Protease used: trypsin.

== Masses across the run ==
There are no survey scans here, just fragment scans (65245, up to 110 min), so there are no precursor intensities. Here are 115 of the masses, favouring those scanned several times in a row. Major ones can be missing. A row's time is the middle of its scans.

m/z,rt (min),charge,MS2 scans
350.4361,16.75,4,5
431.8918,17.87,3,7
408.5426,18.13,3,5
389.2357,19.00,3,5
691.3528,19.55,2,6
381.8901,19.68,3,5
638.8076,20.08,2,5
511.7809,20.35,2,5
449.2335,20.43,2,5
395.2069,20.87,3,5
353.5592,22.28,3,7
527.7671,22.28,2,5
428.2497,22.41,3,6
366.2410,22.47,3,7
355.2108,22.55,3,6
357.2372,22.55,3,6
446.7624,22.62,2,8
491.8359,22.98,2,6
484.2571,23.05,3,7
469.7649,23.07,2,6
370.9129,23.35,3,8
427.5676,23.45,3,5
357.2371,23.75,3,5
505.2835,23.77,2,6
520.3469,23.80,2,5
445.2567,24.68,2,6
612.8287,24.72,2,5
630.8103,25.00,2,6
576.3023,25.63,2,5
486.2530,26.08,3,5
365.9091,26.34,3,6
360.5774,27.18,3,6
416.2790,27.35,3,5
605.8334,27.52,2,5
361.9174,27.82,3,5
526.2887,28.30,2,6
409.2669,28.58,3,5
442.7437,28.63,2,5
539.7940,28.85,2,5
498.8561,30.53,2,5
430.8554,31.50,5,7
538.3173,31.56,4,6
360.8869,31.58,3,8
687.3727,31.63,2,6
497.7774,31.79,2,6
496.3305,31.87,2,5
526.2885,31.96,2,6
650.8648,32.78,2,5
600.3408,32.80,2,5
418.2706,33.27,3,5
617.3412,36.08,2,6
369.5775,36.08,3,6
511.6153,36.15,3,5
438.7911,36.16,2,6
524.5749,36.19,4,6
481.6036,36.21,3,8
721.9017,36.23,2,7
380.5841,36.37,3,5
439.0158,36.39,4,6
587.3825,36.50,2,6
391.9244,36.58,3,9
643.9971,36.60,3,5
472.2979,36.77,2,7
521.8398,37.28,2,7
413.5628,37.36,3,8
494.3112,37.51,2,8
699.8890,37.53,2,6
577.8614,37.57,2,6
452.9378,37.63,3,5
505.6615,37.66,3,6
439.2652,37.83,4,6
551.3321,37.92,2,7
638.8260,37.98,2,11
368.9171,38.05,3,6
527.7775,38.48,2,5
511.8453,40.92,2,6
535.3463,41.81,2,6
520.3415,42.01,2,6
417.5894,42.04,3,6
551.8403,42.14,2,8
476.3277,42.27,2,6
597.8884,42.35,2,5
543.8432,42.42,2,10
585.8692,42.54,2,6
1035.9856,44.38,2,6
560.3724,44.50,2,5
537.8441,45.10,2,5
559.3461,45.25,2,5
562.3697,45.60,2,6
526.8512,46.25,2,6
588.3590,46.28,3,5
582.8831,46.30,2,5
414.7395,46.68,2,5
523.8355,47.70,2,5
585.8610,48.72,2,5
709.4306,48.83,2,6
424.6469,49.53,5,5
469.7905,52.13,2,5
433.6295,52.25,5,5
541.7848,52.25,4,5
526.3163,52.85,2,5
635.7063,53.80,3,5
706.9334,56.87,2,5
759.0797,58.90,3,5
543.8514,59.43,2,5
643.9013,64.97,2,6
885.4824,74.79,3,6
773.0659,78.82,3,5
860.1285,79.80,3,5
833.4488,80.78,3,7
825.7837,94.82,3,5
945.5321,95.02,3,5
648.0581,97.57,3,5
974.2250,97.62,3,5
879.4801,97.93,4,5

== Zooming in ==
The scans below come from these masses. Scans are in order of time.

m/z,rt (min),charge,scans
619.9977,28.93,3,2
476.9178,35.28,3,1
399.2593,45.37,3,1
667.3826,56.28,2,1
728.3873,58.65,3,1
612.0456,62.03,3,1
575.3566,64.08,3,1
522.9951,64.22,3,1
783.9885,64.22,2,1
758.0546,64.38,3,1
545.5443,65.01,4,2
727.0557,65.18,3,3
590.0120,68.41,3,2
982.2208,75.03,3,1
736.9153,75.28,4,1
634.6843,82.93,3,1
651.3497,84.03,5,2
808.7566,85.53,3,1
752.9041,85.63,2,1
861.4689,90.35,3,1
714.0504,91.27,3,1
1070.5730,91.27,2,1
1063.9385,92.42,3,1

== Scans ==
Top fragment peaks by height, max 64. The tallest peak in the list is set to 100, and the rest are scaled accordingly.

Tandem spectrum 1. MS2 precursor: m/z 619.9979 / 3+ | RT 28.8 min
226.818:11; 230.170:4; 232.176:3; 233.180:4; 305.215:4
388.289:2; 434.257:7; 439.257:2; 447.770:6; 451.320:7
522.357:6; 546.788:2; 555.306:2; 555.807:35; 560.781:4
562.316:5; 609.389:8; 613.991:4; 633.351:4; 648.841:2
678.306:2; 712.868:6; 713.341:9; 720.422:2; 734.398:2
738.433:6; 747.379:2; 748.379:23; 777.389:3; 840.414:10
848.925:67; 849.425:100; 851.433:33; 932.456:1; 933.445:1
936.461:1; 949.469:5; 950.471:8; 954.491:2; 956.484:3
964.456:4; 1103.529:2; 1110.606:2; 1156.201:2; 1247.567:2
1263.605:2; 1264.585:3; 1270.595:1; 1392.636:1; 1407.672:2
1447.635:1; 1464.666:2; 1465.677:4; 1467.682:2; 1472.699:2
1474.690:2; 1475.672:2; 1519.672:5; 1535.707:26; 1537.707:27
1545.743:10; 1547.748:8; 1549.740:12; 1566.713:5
Fragment annotation: 451.320 -> y1 +K(+304.21), 522.357 -> y2 +A, 609.389 -> y3 +S, 738.433 -> y4 +E, 447.770 -> y5++ +R, 1110.606 -> y7 +SE, 555.807 -> y7++, 648.841 -> y9++ +AD, 712.868 -> y10++ +Q, 434.257 -> b1 +(+304.21)-E, 562.316 -> b2 +Q, 633.351 -> b3 +A, 748.379 -> b4 +D, 964.456 -> b6 +SE, 560.781 -> b7++ +R, 1407.672 -> b10 +ESA, 720.422 -> y4-H2O, 439.257 -> y5-NH3++, 1103.529 -> b7-NH3, 936.461 -> a6, 613.991 -> parent-H2O+++, 305.215 -> cleaved tag
Leading candidate: (+304.21)-EQADSERESAK(+304.21), 99%

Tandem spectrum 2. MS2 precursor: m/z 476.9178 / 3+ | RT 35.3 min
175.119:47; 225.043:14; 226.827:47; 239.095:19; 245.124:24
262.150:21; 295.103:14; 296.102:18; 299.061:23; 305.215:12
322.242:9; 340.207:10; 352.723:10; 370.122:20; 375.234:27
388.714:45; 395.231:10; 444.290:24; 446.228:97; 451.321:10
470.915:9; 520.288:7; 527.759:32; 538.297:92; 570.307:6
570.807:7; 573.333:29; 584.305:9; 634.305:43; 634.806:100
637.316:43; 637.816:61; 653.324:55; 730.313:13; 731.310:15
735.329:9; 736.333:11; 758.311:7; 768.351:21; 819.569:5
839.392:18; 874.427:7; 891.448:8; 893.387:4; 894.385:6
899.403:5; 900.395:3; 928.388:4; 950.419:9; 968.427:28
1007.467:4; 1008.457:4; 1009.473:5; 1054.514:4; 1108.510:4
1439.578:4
Fragment annotation: 175.119 -> y1 +R, 262.150 -> y2 +S, 375.234 -> y3 +I, 538.297 -> y4 +Y, 653.324 -> y5 +D, 768.351 -> y6 +D, 839.392 -> y7 +A, 968.427 -> y8 +E, 388.714 -> b4++, 891.448 -> b5 +D, 446.228 -> b5++, 1054.514 -> b6 +Y, 527.759 -> b6++, 584.305 -> b7++ +I, 245.124 -> y2-NH3, 520.288 -> y4-H2O, 950.419 -> y8-H2O, 573.333 -> b2-NH3, 874.427 -> b5-NH3, 470.915 -> parent-H2O+++, 305.215 -> cleaved tag
Leading candidate: (+304.21)-READDYISR, 99%

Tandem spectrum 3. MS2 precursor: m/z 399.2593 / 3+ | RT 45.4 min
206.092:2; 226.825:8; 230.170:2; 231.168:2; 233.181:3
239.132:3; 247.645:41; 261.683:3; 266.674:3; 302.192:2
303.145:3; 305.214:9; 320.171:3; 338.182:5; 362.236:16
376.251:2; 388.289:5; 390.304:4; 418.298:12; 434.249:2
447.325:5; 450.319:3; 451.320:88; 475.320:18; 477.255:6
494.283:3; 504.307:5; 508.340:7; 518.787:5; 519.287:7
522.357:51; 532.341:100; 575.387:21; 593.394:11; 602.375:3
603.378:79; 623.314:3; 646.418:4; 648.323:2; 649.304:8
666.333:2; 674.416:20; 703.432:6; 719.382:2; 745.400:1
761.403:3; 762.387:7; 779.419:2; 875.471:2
Fragment annotation: 451.320 -> y1 +K(+304.21), 522.357 -> y2 +A, 261.683 -> y2++, 593.394 -> y3 +A, 362.236 -> b1 +(+304.21)-G, 475.320 -> b2 +L, 532.341 -> b3 +G, 603.378 -> b4 +A, 674.416 -> b5 +A, 575.387 -> y3-H2O, 646.418 -> y4-H2O, 447.325 -> a2, 305.214 -> cleaved tag
Leading candidate: (+304.21)-GLGAAAK(+304.21), 99%

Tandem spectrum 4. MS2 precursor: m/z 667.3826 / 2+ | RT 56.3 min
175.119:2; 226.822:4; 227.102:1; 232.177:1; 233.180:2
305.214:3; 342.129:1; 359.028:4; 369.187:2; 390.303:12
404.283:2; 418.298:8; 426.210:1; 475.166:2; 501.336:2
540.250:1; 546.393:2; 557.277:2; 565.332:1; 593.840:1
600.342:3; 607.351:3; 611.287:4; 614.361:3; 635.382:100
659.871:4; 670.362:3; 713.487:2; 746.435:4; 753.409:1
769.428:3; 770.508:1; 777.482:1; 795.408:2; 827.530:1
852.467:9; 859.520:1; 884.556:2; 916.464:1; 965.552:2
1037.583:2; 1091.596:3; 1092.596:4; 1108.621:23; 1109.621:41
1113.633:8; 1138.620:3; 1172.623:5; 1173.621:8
Fragment annotation: 175.119 -> y1 +R, 557.277 -> y6, 670.362 -> y7 +L, 769.428 -> y8 +V, 916.464 -> y9 +M(+15.99), 418.298 -> b1 +(+304.21)-I, 565.332 -> b2 +M(+15.99), 777.482 -> b4 +VL, 369.187 -> y3-NH3, 426.210 -> y4-NH3, 540.250 -> y6-NH3, 852.467 -> y9-CH4SO, 501.336 -> b2-CH4SO, 713.487 -> b4-CH4SO, 770.508 -> b5-CH4SO, 827.530 -> b6-CH4SO, 390.303 -> a1, 635.382 -> parent-CH4SO++, 305.214 -> cleaved tag
Leading candidate: (+304.21)-IM(+15.99)VLGGGPNR, 90%

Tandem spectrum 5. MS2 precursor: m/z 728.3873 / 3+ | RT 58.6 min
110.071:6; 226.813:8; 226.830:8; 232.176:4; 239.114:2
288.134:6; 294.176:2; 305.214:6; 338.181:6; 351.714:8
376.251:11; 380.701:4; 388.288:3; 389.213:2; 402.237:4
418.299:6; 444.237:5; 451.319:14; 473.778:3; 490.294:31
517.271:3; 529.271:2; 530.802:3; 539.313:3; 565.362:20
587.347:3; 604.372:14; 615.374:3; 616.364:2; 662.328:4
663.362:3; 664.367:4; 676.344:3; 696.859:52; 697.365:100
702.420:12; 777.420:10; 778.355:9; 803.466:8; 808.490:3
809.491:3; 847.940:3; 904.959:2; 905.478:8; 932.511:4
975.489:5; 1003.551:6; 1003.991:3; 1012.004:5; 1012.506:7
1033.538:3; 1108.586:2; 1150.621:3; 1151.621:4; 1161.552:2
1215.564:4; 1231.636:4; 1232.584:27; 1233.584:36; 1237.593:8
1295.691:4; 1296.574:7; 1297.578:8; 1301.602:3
Fragment annotation: 451.319 -> y1 +K(+304.21), 565.362 -> y2 +N, 702.420 -> y3 +H, 351.714 -> y3++, 803.466 -> y4 +T, 402.237 -> y4++, 932.511 -> y5 +E, 1003.551 -> y6 +A, 1150.621 -> y7 +F, 376.251 -> b1 +(+304.21)-A, 490.294 -> b2 +N, 587.347 -> b3 +P, 777.420 -> b4 +W(+3.99), 905.478 -> b5 +Q, 1033.538 -> b6 +Q, 110.071 -> immonium H, 305.214 -> cleaved tag, 1151.621 -> y7 isotope
Leading candidate: (+304.21)-ANPW(+3.99)QQFAETHNK(+304.21), 90%

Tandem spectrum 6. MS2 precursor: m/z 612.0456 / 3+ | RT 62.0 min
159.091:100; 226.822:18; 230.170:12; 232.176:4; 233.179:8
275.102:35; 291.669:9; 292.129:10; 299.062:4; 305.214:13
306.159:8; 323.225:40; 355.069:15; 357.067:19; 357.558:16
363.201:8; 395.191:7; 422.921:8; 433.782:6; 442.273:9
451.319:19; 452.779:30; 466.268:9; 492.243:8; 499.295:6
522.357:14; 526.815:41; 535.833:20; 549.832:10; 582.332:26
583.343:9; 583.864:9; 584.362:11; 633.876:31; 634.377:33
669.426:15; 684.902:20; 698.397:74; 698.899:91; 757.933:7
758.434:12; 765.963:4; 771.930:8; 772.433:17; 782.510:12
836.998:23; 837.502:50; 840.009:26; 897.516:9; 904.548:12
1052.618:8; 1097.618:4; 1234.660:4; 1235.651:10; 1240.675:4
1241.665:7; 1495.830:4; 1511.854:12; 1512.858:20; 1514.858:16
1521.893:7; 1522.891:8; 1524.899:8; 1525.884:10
Fragment annotation: 451.319 -> y1 +K(+304.21), 522.357 -> y2 +A, 669.426 -> y3 +F, 782.510 -> y4 +I, 1097.618 -> y7 +EAD, 433.782 -> b2++ +(+304.21)-K(+304.21)E, 1052.618 -> b4 +AD, 526.815 -> b4++, 305.214 -> cleaved tag
Leading candidate: (+304.21)-K(+304.21)EADIFAK(+304.21), 90%

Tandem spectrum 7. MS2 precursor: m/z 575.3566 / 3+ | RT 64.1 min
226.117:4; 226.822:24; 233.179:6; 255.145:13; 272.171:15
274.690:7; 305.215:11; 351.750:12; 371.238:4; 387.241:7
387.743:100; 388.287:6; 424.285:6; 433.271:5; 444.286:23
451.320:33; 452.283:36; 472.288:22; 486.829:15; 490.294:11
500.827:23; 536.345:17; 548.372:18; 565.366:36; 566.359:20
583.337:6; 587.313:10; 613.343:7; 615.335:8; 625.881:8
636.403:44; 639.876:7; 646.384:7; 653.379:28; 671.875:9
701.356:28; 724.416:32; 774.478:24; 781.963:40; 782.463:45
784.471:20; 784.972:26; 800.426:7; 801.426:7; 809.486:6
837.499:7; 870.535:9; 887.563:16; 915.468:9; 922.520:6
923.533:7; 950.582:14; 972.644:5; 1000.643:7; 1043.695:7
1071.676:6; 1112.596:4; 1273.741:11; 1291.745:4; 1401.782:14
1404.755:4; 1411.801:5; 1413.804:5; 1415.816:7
Fragment annotation: 451.320 -> y1 +K(+304.21), 653.379 -> y3 +SD, 724.416 -> y4 +A, 837.499 -> y5 +I, 950.582 -> y6 +L, 774.478 -> b4, 387.743 -> b4++, 887.563 -> b5 +L, 444.286 -> b5++, 1000.643 -> b6 +I, 500.827 -> b6++, 1071.676 -> b7 +A, 536.345 -> b7++, 1273.741 -> b9 +SD, 870.535 -> b5-NH3, 1043.695 -> a7, 305.215 -> cleaved tag
Leading candidate: (+304.21)-RVVDLIASDK(+304.21), 99%
Apparently also in the isolation window: (+304.21)-FIAATNVNDTVPR (3+, m/z 574.66): 272.171 -> y2, 371.238 -> y3, 472.288 -> y4, 565.366 -> b2, 587.313 -> y5, 636.403 -> b3, 701.356 -> y6, 800.426 -> y7

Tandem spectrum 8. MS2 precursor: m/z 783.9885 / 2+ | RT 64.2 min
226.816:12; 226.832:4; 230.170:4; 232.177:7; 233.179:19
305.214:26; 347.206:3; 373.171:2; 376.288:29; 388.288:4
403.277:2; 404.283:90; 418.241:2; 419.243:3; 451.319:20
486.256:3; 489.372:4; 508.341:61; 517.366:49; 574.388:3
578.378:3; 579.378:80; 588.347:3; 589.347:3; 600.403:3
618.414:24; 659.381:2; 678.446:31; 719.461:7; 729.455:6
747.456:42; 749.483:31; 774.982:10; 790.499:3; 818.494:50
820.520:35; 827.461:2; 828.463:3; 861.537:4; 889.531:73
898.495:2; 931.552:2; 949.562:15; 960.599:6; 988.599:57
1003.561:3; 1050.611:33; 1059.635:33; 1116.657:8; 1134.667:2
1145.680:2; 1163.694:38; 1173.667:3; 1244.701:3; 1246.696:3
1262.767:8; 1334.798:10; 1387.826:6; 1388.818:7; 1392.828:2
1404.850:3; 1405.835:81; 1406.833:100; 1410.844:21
Fragment annotation: 451.319 -> y1 +K(+304.21), 508.341 -> y2 +G, 579.378 -> y3 +A, 678.446 -> y4 +V, 749.483 -> y5 +A, 820.520 -> y6 +A, 949.562 -> y7 +E, 1050.611 -> y8 +T, 1163.694 -> y9 +L, 404.283 -> b1 +(+304.21)-V, 517.366 -> b2 +L, 618.414 -> b3 +T, 747.456 -> b4 +E, 818.494 -> b5 +A, 889.531 -> b6 +A, 988.599 -> b7 +V, 1059.635 -> b8 +A, 1116.657 -> b9 +G, 931.552 -> y7-H2O, 1145.680 -> y9-H2O, 600.403 -> b3-H2O, 376.288 -> a1, 489.372 -> a2, 719.461 -> a4, 790.499 -> a5, 861.537 -> a6, 960.599 -> a7, 774.982 -> parent-H2O++, 373.171 -> int(TEAA), 305.214 -> cleaved tag
Leading candidate: (+304.21)-VLTEAAVAGK(+304.21), 99%

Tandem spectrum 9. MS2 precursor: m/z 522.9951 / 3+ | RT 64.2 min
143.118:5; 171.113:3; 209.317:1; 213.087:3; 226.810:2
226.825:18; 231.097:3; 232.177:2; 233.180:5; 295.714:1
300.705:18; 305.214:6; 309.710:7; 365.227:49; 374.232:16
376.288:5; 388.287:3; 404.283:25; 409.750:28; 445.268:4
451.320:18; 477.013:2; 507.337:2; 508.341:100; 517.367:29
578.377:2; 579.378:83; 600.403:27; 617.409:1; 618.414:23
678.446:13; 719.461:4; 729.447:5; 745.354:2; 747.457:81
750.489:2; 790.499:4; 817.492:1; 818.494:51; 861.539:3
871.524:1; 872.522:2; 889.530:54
The same neutral mass as scan 8, in a different charge state and at about the same time. Shared peaks include that scan's b3, b4, b5, b6, y1, y2, y3 and y4.
Fragment annotation: 451.320 -> y1 +K(+304.21), 508.341 -> y2 +G, 579.378 -> y3 +A, 678.446 -> y4 +V, 404.283 -> b1 +(+304.21)-V, 517.367 -> b2 +L, 618.414 -> b3 +T, 747.457 -> b4 +E, 818.494 -> b5 +A, 889.530 -> b6 +A, 600.403 -> b3-H2O, 729.447 -> b4-H2O, 871.524 -> b6-H2O, 376.288 -> a1, 719.461 -> a4, 790.499 -> a5, 861.539 -> a6, 143.118 -> int(AV-CO), 171.113 -> int(AV), 213.087 -> int(TE-H2O), 231.097 -> int(TE), 305.214 -> cleaved tag
Leading candidate: (+304.21)-VLTEAAVAGK(+304.21), 99%

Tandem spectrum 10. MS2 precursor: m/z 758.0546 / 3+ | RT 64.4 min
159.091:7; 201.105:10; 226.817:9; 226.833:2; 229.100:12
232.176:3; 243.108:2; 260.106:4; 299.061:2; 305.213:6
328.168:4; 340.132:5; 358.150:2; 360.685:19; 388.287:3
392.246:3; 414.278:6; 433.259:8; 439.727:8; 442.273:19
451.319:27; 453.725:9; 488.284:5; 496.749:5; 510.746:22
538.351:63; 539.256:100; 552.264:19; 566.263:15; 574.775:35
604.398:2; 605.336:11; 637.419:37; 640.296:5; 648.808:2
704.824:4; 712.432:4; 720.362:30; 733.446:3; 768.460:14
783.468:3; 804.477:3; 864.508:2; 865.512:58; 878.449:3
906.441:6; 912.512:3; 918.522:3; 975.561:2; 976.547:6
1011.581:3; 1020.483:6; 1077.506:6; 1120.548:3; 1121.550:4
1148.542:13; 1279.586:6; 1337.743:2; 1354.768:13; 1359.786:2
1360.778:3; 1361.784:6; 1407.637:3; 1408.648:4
Fragment annotation: 451.319 -> y1 +K(+304.21), 538.351 -> y2 +S, 637.419 -> y3 +V, 768.460 -> y4 +M, 865.512 -> y5 +P, 433.259 -> y5++, 442.273 -> b1 +(+304.21)-H, 605.336 -> b2 +Y, 720.362 -> b3 +D, 360.685 -> b3++, 906.441 -> b4 +W, 453.725 -> b4++, 1020.483 -> b5 +N, 510.746 -> b5++, 1077.506 -> b6 +G, 539.256 -> b6++, 1148.542 -> b7 +A, 574.775 -> b7++, 1279.586 -> b8 +M, 640.296 -> b8++, 1407.637 -> b9 +Q, 975.561 -> y6-H2O, 976.547 -> y6-NH3, 488.284 -> y6-H2O++, 566.263 -> b7-NH3++, 414.278 -> a1, 878.449 -> a4, 1120.548 -> a7, 201.105 -> int(PM-CO), 229.100 -> int(PM), 243.108 -> int(NGA), 260.106 -> int(MQ), 328.168 -> int(PMV), 358.150 -> int(WNG), 159.091 -> immonium W, 305.213 -> cleaved tag, 1121.550 -> a7 isotope, 1408.648 -> b9 isotope
Leading candidate: (+304.21)-HYDWNGAMQPMVSK(+304.21), 99%
Apparently also in the isolation window: (+304.21)-SIVEANFK(+304.21) (2+, m/z 758.45): 604.398 -> b3, 712.432 -> y3, 783.468 -> y4, 804.477 -> b5, 912.512 -> y5, 918.522 -> b6, 1011.581 -> y6

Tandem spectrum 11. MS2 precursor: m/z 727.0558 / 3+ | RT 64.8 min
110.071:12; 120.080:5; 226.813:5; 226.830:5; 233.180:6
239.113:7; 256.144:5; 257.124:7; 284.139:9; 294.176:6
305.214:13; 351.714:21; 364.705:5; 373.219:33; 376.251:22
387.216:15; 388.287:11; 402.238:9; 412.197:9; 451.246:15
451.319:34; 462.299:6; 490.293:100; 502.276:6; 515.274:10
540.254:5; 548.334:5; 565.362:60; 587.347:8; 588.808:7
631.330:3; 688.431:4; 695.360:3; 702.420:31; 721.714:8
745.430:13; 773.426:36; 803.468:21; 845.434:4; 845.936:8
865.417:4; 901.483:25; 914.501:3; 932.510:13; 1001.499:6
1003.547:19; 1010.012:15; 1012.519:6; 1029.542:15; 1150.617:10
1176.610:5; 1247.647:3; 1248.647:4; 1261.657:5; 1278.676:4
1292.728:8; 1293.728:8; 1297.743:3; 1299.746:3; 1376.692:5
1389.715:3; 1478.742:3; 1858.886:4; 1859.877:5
Compared with scan 5, the neutral mass is about 3.99 Da lighter. Shared peaks include scan 5's y2, y3, y3++, y4, y4++, y5, y6 and y7. Moved by the same mass: that scan's b4 to 773.426, b5 to 901.483, b6 to 1029.542.
Fragment annotation: 451.319 -> y1 +K(+304.21), 565.362 -> y2 +N, 702.420 -> y3 +H, 351.714 -> y3++, 803.468 -> y4 +T, 402.238 -> y4++, 932.510 -> y5 +E, 1003.547 -> y6 +A, 502.276 -> y6++, 1150.617 -> y7 +F, 1278.676 -> y8 +Q, 845.434 -> y11++ +PWQ, 376.251 -> b1 +(+304.21)-A, 490.293 -> b2 +N, 587.347 -> b3 +P, 773.426 -> b4 +W, 901.483 -> b5 +Q, 1029.542 -> b6 +Q, 1176.610 -> b7 +F, 1247.647 -> b8 +A, 1376.692 -> b9 +E, 548.334 -> y2-NH3, 914.501 -> y5-H2O, 1261.657 -> y8-NH3, 631.330 -> y8-NH3++, 1389.715 -> y9-NH3, 695.360 -> y9-NH3++, 1012.519 -> b6-NH3, 462.299 -> a2, 745.430 -> a4, 239.113 -> int(TH), 256.144 -> int(PW-CO), 257.124 -> int(QQ), 284.139 -> int(PW), 412.197 -> int(PWQ), 540.254 -> int(PWQQ), 110.071 -> immonium H, 120.080 -> immonium F, 305.214 -> cleaved tag, 1248.647 -> b8 isotope
Leading candidate: (+304.21)-ANPWQQFAETHNK(+304.21), 99%

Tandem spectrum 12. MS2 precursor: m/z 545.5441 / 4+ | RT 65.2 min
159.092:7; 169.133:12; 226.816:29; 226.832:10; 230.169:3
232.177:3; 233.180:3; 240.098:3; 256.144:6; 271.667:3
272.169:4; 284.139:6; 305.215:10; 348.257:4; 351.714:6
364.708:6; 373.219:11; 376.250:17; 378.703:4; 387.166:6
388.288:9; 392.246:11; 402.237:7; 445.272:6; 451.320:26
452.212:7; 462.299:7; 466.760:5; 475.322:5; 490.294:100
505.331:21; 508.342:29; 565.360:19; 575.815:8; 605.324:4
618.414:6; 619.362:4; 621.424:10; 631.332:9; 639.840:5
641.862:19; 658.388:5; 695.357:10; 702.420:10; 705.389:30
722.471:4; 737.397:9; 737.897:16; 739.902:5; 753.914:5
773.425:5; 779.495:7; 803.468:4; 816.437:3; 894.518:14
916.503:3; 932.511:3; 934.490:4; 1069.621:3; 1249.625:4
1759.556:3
The same neutral mass as scan 11, in a different charge state and at about the same time. Shared peaks include scan 11's b4, y1, y2, y3, y3++, y4, y4++ and y5.
Fragment annotation: 451.320 -> y1 +K(+304.21), 565.360 -> y2 +N, 702.420 -> y3 +H, 351.714 -> y3++, 803.468 -> y4 +T, 402.237 -> y4++, 932.511 -> y5 +E, 466.760 -> y5++, 575.815 -> y7++ +FA, 639.840 -> y8++ +Q, 376.250 -> b1 +(+304.21)-A, 490.294 -> b2 +N, 773.425 -> b4 +PW, 631.332 -> y8-NH3++, 695.357 -> y9-NH3++, 348.257 -> a1, 462.299 -> a2, 256.144 -> int(PW-CO), 284.139 -> int(PW), 159.092 -> immonium W, 305.215 -> cleaved tag
Leading candidate: (+304.21)-ANPWQQFAETHNK(+304.21), 99%

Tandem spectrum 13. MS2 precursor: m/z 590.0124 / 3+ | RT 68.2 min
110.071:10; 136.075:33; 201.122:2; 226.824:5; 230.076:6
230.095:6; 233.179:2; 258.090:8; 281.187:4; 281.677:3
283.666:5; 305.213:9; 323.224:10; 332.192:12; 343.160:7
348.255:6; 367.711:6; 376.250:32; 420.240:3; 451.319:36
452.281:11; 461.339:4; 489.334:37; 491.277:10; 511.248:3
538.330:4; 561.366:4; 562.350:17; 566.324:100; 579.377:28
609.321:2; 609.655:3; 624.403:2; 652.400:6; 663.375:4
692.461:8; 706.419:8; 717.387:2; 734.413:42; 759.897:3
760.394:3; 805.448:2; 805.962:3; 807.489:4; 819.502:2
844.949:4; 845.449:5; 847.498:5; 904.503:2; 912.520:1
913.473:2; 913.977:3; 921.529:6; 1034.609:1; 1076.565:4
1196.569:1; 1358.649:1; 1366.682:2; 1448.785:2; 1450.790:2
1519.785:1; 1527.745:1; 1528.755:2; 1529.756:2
Fragment annotation: 451.319 -> y1 +K(+304.21), 579.377 -> y2 +Q, 692.461 -> y3 +L, 807.489 -> y4 +D, 921.529 -> y5 +N, 1034.609 -> y6 +I, 452.281 -> b1 +(+304.21)-F, 566.324 -> b2 +N, 663.375 -> b3 +P, 734.413 -> b4 +A, 847.498 -> b5 +I, 1076.565 -> b7 +ND, 561.366 -> y2-H2O, 562.350 -> y2-NH3, 281.677 -> y2-NH3++, 904.503 -> y5-NH3, 717.387 -> b4-NH3, 538.330 -> a2, 706.419 -> a4, 819.502 -> a5, 230.076 -> int(ND), 343.160 -> int(IND), 511.248 -> int(PAIND), 305.213 -> cleaved tag
Leading candidate: (+304.21)-FNPAINDLQK(+304.21), 99%

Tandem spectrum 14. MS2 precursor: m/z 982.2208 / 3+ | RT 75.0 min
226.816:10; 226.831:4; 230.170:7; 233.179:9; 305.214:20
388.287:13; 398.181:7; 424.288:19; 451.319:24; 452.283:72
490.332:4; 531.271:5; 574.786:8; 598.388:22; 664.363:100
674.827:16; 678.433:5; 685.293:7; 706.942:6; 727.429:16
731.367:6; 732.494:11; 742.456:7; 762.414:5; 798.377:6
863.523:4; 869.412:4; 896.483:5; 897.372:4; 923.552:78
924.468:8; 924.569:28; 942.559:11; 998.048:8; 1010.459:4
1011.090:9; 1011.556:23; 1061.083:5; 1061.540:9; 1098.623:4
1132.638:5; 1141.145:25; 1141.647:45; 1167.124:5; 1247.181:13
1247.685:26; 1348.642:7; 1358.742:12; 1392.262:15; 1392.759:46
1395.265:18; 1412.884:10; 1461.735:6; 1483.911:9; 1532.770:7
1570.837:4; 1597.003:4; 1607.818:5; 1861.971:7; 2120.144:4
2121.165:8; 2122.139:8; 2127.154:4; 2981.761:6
Fragment annotation: 451.319 -> y1 +K(+304.21), 598.388 -> y2 +F, 727.429 -> y3 +E, 923.552 -> y5 +PV, 678.433 -> y6++ +K(+304.21), 1412.884 -> y7 +G, 706.942 -> y7++, 1483.911 -> y8 +A, 742.456 -> y8++, 1597.003 -> y9 +L, 863.523 -> y10++ +E, 942.559 -> y12++ +SA, 1011.090 -> y13++ +H, 1141.145 -> y15++ +PY, 1247.181 -> y17++ +PD, 452.283 -> b1 +(+304.21)-F, 664.363 -> b3 +PD, 924.468 -> b5 +PY, 1061.540 -> b6 +H, 531.271 -> b6++, 574.786 -> b7++ +S, 1348.642 -> b9 +AE, 674.827 -> b9++, 1461.735 -> b10 +L, 731.367 -> b10++, 1532.770 -> b11 +A, 1011.556 -> b13++ +GK(+304.21), 1247.685 -> b17++, 1132.638 -> y15-NH3++, 424.288 -> a1, 896.483 -> a5, 398.181 -> int(PYH), 490.332 -> int(GK(+304.21)), 685.293 -> int(PYHSAE), 305.214 -> cleaved tag, 1141.647 -> y15++ isotope
Leading candidate: (+304.21)-FPDPYHSAELAGK(+304.21)PVEFK(+304.21), 99%

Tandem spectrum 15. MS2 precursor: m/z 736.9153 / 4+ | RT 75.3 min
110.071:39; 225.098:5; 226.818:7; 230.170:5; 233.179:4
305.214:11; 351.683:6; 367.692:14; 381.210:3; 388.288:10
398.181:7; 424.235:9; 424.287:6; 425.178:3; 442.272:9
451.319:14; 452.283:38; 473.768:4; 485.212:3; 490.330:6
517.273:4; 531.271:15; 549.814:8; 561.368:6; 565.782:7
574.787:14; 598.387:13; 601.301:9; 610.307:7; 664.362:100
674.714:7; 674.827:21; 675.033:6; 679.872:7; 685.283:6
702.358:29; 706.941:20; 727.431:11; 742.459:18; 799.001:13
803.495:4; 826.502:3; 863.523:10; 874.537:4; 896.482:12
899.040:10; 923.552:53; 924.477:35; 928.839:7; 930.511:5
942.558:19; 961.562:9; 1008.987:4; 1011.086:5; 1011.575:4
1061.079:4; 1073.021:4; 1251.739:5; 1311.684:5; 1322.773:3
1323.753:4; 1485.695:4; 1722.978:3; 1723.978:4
The same neutral mass as scan 14, in a different charge state and at about the same time. The peaks in common include that scan's y2, y3, y5, y7++, y8++, y10++, y12++ and y13++.
Fragment annotation: 451.319 -> y1 +K(+304.21), 598.387 -> y2 +F, 727.431 -> y3 +E, 826.502 -> y4 +V, 923.552 -> y5 +P, 706.941 -> y7++ +GK(+304.21), 742.459 -> y8++ +A, 799.001 -> y9++ +L, 863.523 -> y10++ +E, 899.040 -> y11++ +A, 942.558 -> y12++ +S, 1011.086 -> y13++ +H, 452.283 -> b1 +(+304.21)-F, 664.362 -> b3 +PD, 924.477 -> b5 +PY, 531.271 -> b6++ +H, 574.787 -> b7++ +S, 610.307 -> b8++ +A, 674.827 -> b9++ +E, 565.782 -> b7-H2O++, 601.301 -> b8-H2O++, 424.287 -> a1, 896.482 -> a5, 225.098 -> int(HS), 398.181 -> int(PYH), 425.178 -> int(HSAE), 485.212 -> int(PYHS), 490.330 -> int(GK(+304.21)), 561.368 -> int(AGK(+304.21)), 110.071 -> immonium H, 305.214 -> cleaved tag
Leading candidate: (+304.21)-FPDPYHSAELAGK(+304.21)PVEFK(+304.21), 99%

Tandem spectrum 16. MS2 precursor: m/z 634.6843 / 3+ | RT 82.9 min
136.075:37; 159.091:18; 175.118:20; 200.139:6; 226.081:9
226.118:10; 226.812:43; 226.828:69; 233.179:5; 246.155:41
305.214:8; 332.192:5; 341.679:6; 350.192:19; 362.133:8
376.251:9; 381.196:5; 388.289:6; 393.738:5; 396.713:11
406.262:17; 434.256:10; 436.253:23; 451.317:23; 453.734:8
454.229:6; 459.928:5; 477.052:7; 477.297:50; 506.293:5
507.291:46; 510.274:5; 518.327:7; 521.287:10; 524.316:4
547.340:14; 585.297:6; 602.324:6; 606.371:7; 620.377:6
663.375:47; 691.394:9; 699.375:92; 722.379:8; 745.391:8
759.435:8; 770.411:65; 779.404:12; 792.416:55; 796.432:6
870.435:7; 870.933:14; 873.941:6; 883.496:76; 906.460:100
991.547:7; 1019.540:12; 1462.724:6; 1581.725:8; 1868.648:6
Fragment annotation: 175.118 -> y1 +R, 246.155 -> y2 +A, 602.324 -> y5 +QLD, 699.375 -> y6 +P, 350.192 -> y6++, 770.411 -> y7 +A, 883.496 -> y8 +I, 406.262 -> b1 +(+304.21)-T, 477.297 -> b2 +A, 663.375 -> b3 +W, 792.416 -> b4 +E, 906.460 -> b5 +N, 1019.540 -> b6 +I, 585.297 -> y5-NH3, 341.679 -> y6-NH3++, 991.547 -> a6, 226.118 -> int(PQ), 454.229 -> int(PQLD), 159.091 -> immonium W, 305.214 -> cleaved tag
Leading candidate: (+304.21)-TAWENIIAPQLDAR, 99%

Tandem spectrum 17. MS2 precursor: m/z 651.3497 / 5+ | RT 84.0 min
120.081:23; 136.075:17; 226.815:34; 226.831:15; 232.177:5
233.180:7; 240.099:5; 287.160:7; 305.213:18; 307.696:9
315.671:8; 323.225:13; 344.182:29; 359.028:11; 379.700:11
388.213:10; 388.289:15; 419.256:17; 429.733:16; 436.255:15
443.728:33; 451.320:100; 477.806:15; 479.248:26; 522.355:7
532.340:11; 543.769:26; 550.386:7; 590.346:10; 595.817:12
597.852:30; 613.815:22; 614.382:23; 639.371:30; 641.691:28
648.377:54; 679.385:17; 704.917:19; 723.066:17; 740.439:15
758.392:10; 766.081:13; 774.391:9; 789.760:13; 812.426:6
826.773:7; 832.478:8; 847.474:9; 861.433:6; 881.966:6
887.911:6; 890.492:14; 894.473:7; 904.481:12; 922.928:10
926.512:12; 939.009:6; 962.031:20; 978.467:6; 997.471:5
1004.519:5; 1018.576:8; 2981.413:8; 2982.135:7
Fragment annotation: 477.806 -> y5++, 847.474 -> y11++, 926.512 -> y13++ +SA, 962.031 -> y14++ +A, 641.691 -> y14+++, 1018.576 -> y15++ +I, 679.385 -> y15+++, 723.066 -> y16+++ +M, 766.081 -> y17+++ +E, 789.760 -> y18+++ +A, 436.255 -> b1 +(+304.21)-M, 287.160 -> b2++ +H, 315.671 -> b3++ +G, 344.182 -> b4++ +G, 758.392 -> b5 +A, 379.700 -> b5++, 443.728 -> b6++ +Q, 479.248 -> b7++ +A, 543.769 -> b8++ +E, 120.081 -> immonium F, 305.213 -> cleaved tag
Leading candidate: (+304.21)-MHGGAQAEMIASAPEEIRDLFSK(+304.21)R, 99%

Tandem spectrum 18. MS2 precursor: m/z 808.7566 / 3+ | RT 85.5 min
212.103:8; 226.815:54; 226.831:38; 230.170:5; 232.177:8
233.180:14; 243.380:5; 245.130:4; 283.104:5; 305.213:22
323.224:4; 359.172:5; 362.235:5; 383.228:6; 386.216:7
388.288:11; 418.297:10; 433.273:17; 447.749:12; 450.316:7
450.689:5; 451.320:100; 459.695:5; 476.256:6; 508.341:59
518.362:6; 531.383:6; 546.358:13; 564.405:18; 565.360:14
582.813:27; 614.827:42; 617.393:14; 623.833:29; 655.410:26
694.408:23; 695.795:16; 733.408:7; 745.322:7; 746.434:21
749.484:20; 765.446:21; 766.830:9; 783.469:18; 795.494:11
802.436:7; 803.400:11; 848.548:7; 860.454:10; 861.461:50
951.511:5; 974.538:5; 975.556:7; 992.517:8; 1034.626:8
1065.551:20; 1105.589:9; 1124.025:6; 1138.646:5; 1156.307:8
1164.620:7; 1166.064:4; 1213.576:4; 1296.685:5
Fragment annotation: 451.320 -> y1 +K(+304.21), 508.341 -> y2 +G, 655.410 -> y3 +F, 783.469 -> y5 +GA, 694.408 -> b3 +(+304.21)-FEI, 765.446 -> b4 +A, 951.511 -> b6 +EG, 1065.551 -> b7 +N, 1164.620 -> b8 +V, 305.213 -> cleaved tag
Leading candidate: (+304.21)-FEIAEGNVMSC(+57.02)VGAFGK(+304.21), 99%

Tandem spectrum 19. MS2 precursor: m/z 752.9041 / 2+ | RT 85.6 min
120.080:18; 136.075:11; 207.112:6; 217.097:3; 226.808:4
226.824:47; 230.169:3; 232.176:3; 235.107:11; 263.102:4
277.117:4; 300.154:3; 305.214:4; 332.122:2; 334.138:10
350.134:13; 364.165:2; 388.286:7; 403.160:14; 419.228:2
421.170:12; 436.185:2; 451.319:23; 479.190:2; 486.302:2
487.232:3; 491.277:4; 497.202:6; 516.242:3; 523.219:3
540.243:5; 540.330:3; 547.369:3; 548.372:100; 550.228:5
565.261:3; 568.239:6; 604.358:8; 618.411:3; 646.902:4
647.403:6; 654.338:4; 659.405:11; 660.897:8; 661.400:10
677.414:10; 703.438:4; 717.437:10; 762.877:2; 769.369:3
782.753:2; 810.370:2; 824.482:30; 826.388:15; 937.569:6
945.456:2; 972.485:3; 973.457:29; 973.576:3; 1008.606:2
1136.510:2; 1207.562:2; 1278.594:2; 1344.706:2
Fragment annotation: 451.319 -> y1 +K(+304.21), 548.372 -> y2 +P, 677.414 -> y3 +E, 824.482 -> y4 +F, 937.569 -> y5 +I, 1008.606 -> y6 +A, 235.107 -> b2 +FS, 497.202 -> b4 +FD, 568.239 -> b5 +A, 659.405 -> y3-H2O, 217.097 -> b2-H2O, 364.165 -> b3-H2O, 479.190 -> b4-H2O, 550.228 -> b5-H2O, 207.112 -> a2, 540.243 -> a5, 263.102 -> int(FD), 277.117 -> int(FE), 300.154 -> int(DAI), 332.122 -> int(SFD-H2O), 334.138 -> int(FDA), 350.134 -> int(SFD), 421.170 -> int(SFDA), 120.080 -> immonium F, 305.214 -> cleaved tag
Leading candidate: FSFDAIFEPK(+304.21), 99%

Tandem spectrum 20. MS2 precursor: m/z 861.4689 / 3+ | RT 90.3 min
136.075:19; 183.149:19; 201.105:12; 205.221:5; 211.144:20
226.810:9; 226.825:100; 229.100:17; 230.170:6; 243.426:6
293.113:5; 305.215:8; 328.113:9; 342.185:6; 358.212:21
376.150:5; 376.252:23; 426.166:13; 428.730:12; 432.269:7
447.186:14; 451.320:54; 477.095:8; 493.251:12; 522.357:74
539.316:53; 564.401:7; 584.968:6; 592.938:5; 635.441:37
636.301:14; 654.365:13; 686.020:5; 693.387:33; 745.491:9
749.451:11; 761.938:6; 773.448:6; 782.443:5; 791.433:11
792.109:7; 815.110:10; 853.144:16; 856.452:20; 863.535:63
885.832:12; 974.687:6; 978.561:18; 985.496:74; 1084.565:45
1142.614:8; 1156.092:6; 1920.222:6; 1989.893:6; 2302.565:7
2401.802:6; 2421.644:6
Fragment annotation: 451.320 -> y1 +K(+304.21), 522.357 -> y2 +A, 635.441 -> y3 +I, 863.535 -> y5 +PM, 432.269 -> y5++, 978.561 -> y6 +D, 376.252 -> b1 +(+304.21)-A, 539.316 -> b2 +Y, 693.387 -> b4 +PG, 856.452 -> b5 +Y, 985.496 -> b6 +E, 1084.565 -> b7 +V, 749.451 -> y4-NH3, 183.149 -> int(PI-CO), 201.105 -> int(PM-CO), 211.144 -> int(PI), 229.100 -> int(PM), 293.113 -> int(YE), 342.185 -> int(PMI), 358.212 -> int(PIF), 376.150 -> int(YDP), 426.166 -> int(FYD), 447.186 -> int(PGYE), 636.301 -> int(PIFYD), 136.075 -> immonium Y, 305.215 -> cleaved tag
Leading candidate: (+304.21)-AYPGYEVPIFYDPMIAK(+304.21), 99%

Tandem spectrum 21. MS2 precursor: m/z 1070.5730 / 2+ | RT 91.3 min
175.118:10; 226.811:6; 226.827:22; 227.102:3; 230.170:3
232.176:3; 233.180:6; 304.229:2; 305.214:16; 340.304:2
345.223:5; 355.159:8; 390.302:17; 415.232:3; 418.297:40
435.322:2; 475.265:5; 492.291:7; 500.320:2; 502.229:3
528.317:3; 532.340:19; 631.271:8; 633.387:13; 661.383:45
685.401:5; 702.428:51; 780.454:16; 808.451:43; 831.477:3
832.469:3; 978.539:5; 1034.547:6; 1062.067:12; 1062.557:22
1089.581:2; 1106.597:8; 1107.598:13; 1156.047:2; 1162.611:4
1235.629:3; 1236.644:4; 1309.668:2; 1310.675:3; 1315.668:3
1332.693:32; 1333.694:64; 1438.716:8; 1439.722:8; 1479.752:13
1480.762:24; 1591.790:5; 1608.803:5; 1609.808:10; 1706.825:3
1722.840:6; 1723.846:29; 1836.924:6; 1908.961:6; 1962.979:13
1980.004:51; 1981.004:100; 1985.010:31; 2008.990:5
Fragment annotation: 175.118 -> y1 +R, 345.223 -> y3 +GL, 492.291 -> y4 +F, 702.428 -> y6 +PL, 831.477 -> y7 +E, 978.539 -> y8 +F, 1106.597 -> y9 +Q, 1235.629 -> y10 +E, 1332.693 -> y11 +P, 1479.752 -> y12 +F, 1608.803 -> y13 +E, 1722.840 -> y14 +N, 418.297 -> b1 +(+304.21)-L, 532.340 -> b2 +N, 661.383 -> b3 +E, 808.451 -> b4 +F, 1034.547 -> b6 +PE, 1162.611 -> b7 +Q, 1309.668 -> b8 +F, 1438.716 -> b9 +E, 475.265 -> y4-NH3, 685.401 -> y6-NH3, 1315.668 -> y11-NH3, 390.302 -> a1, 633.387 -> a3, 780.454 -> a4, 1062.067 -> parent-NH3++, 227.102 -> int(PE), 355.159 -> int(PEQ), 415.232 -> int(PLFG), 502.229 -> int(FPEQ), 528.317 -> int(PLFGL), 631.271 -> int(PEQFE), 305.214 -> cleaved tag, 1310.675 -> b8 isotope, 1439.722 -> b9 isotope
Leading candidate: (+304.21)-LNEFPEQFEPLFGLR, 99%

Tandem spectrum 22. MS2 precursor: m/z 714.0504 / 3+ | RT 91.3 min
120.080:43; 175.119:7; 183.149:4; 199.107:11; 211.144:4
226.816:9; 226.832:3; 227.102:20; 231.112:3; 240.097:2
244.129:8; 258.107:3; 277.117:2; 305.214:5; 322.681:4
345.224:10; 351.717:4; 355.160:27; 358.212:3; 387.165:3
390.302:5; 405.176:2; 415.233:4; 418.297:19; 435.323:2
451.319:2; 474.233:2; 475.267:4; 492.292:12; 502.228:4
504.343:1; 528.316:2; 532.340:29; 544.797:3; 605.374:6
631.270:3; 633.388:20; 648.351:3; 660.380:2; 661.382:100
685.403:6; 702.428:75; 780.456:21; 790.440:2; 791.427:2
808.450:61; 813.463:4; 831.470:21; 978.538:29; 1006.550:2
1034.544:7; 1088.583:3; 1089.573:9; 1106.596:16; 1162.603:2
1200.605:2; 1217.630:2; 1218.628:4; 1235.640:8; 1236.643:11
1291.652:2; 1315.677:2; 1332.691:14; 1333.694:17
The same neutral mass as scan 21, at another charge and at about the same time. The peaks in common include that scan's y3, y4, y6, y7, y8, y9, y10 and y11.
Fragment annotation: 175.119 -> y1 +R, 345.224 -> y3 +GL, 492.292 -> y4 +F, 605.374 -> y5 +L, 702.428 -> y6 +P, 351.717 -> y6++, 831.470 -> y7 +E, 978.538 -> y8 +F, 1106.596 -> y9 +Q, 1235.640 -> y10 +E, 1332.691 -> y11 +P, 418.297 -> b1 +(+304.21)-L, 532.340 -> b2 +N, 661.382 -> b3 +E, 808.450 -> b4 +F, 1034.544 -> b6 +PE, 1162.603 -> b7 +Q, 475.267 -> y4-NH3, 685.403 -> y6-NH3, 813.463 -> y7-H2O, 1088.583 -> y9-H2O, 1089.573 -> y9-NH3, 544.797 -> y9-H2O++, 1217.630 -> y10-H2O, 790.440 -> b4-H2O, 791.427 -> b4-NH3, 1291.652 -> b8-H2O, 390.302 -> a1, 504.343 -> a2, 633.388 -> a3, 780.456 -> a4, 1006.550 -> a6, 183.149 -> int(PL-CO), 199.107 -> int(PE-CO), 211.144 -> int(PL), 227.102 -> int(PE), 240.097 -> int(EQ-H2O), 258.107 -> int(EQ), 277.117 -> int(EF), 355.160 -> int(PEQ), 358.212 -> int(PLF), 387.165 -> int(EQF-H2O), 405.176 -> int(EQF), 415.233 -> int(PLFG), 502.228 -> int(FPEQ), 528.316 -> int(PLFGL), 631.270 -> int(PEQFE), 120.080 -> immonium F, 305.214 -> cleaved tag, 1236.643 -> y10 isotope, 1333.694 -> y11 isotope
Leading candidate: (+304.21)-LNEFPEQFEPLFGLR, 99%

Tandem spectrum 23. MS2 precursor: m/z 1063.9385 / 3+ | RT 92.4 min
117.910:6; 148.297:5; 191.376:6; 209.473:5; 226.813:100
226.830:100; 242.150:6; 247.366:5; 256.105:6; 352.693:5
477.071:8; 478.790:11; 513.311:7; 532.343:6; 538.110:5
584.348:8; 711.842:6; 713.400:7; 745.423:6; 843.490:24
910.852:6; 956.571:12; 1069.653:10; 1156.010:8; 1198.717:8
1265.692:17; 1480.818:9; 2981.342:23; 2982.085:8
Fragment annotation: 513.311 -> y5, 584.348 -> y6 +A, 713.400 -> y7 +E, 1265.692 -> y12, 532.343 -> b3 +(+304.21)-GLG, 843.490 -> b6 +PVD, 956.571 -> b7 +L, 1069.653 -> b8 +L, 242.150 -> int(AGI)
Leading candidate: (+304.21)-GLGPVDLLQLQNGVTLPLQDVEAPAGIR as its M+2 isotope, 80%; (+304.21)-GLGPVDLLQLQN(+0.98)GVTLPLQDVEAPAGIR as its M+1 isotope, 10%
Either deamidation, or the instrument picked a heavier isotope.

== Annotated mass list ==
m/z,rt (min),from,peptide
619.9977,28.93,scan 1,(+304.21)-EQADSERESAK(+304.21)
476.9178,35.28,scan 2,(+304.21)-READDYISR
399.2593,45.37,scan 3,(+304.21)-GLGAAAK(+304.21)
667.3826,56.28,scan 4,(+304.21)-IM(+15.99)VLGGGPNR
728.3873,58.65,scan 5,(+304.21)-ANPW(+3.99)QQFAETHNK(+304.21)
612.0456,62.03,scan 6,(+304.21)-K(+304.21)EADIFAK(+304.21)
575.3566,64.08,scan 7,(+304.21)-RVVDLIASDK(+304.21)
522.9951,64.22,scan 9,(+304.21)-VLTEAAVAGK(+304.21)
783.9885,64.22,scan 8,(+304.21)-VLTEAAVAGK(+304.21)
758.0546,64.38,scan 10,(+304.21)-HYDWNGAMQPMVSK(+304.21)
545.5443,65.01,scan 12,(+304.21)-ANPWQQFAETHNK(+304.21)
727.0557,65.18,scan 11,(+304.21)-ANPWQQFAETHNK(+304.21)
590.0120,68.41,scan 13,(+304.21)-FNPAINDLQK(+304.21)
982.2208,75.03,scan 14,(+304.21)-FPDPYHSAELAGK(+304.21)PVEFK(+304.21)
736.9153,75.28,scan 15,(+304.21)-FPDPYHSAELAGK(+304.21)PVEFK(+304.21)
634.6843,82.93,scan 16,(+304.21)-TAWENIIAPQLDAR
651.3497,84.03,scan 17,(+304.21)-MHGGAQAEMIASAPEEIRDLFSK(+304.21)R
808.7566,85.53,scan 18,(+304.21)-FEIAEGNVMSC(+57.02)VGAFGK(+304.21)
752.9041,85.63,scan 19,FSFDAIFEPK(+304.21)
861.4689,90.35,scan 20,(+304.21)-AYPGYEVPIFYDPMIAK(+304.21)
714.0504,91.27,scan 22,(+304.21)-LNEFPEQFEPLFGLR
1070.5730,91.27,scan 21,(+304.21)-LNEFPEQFEPLFGLR
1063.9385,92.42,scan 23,(+304.21)-GLGPVDLLQLQNGVTLPLQDVEAPAGIR as its M+2 isotope (uncertain)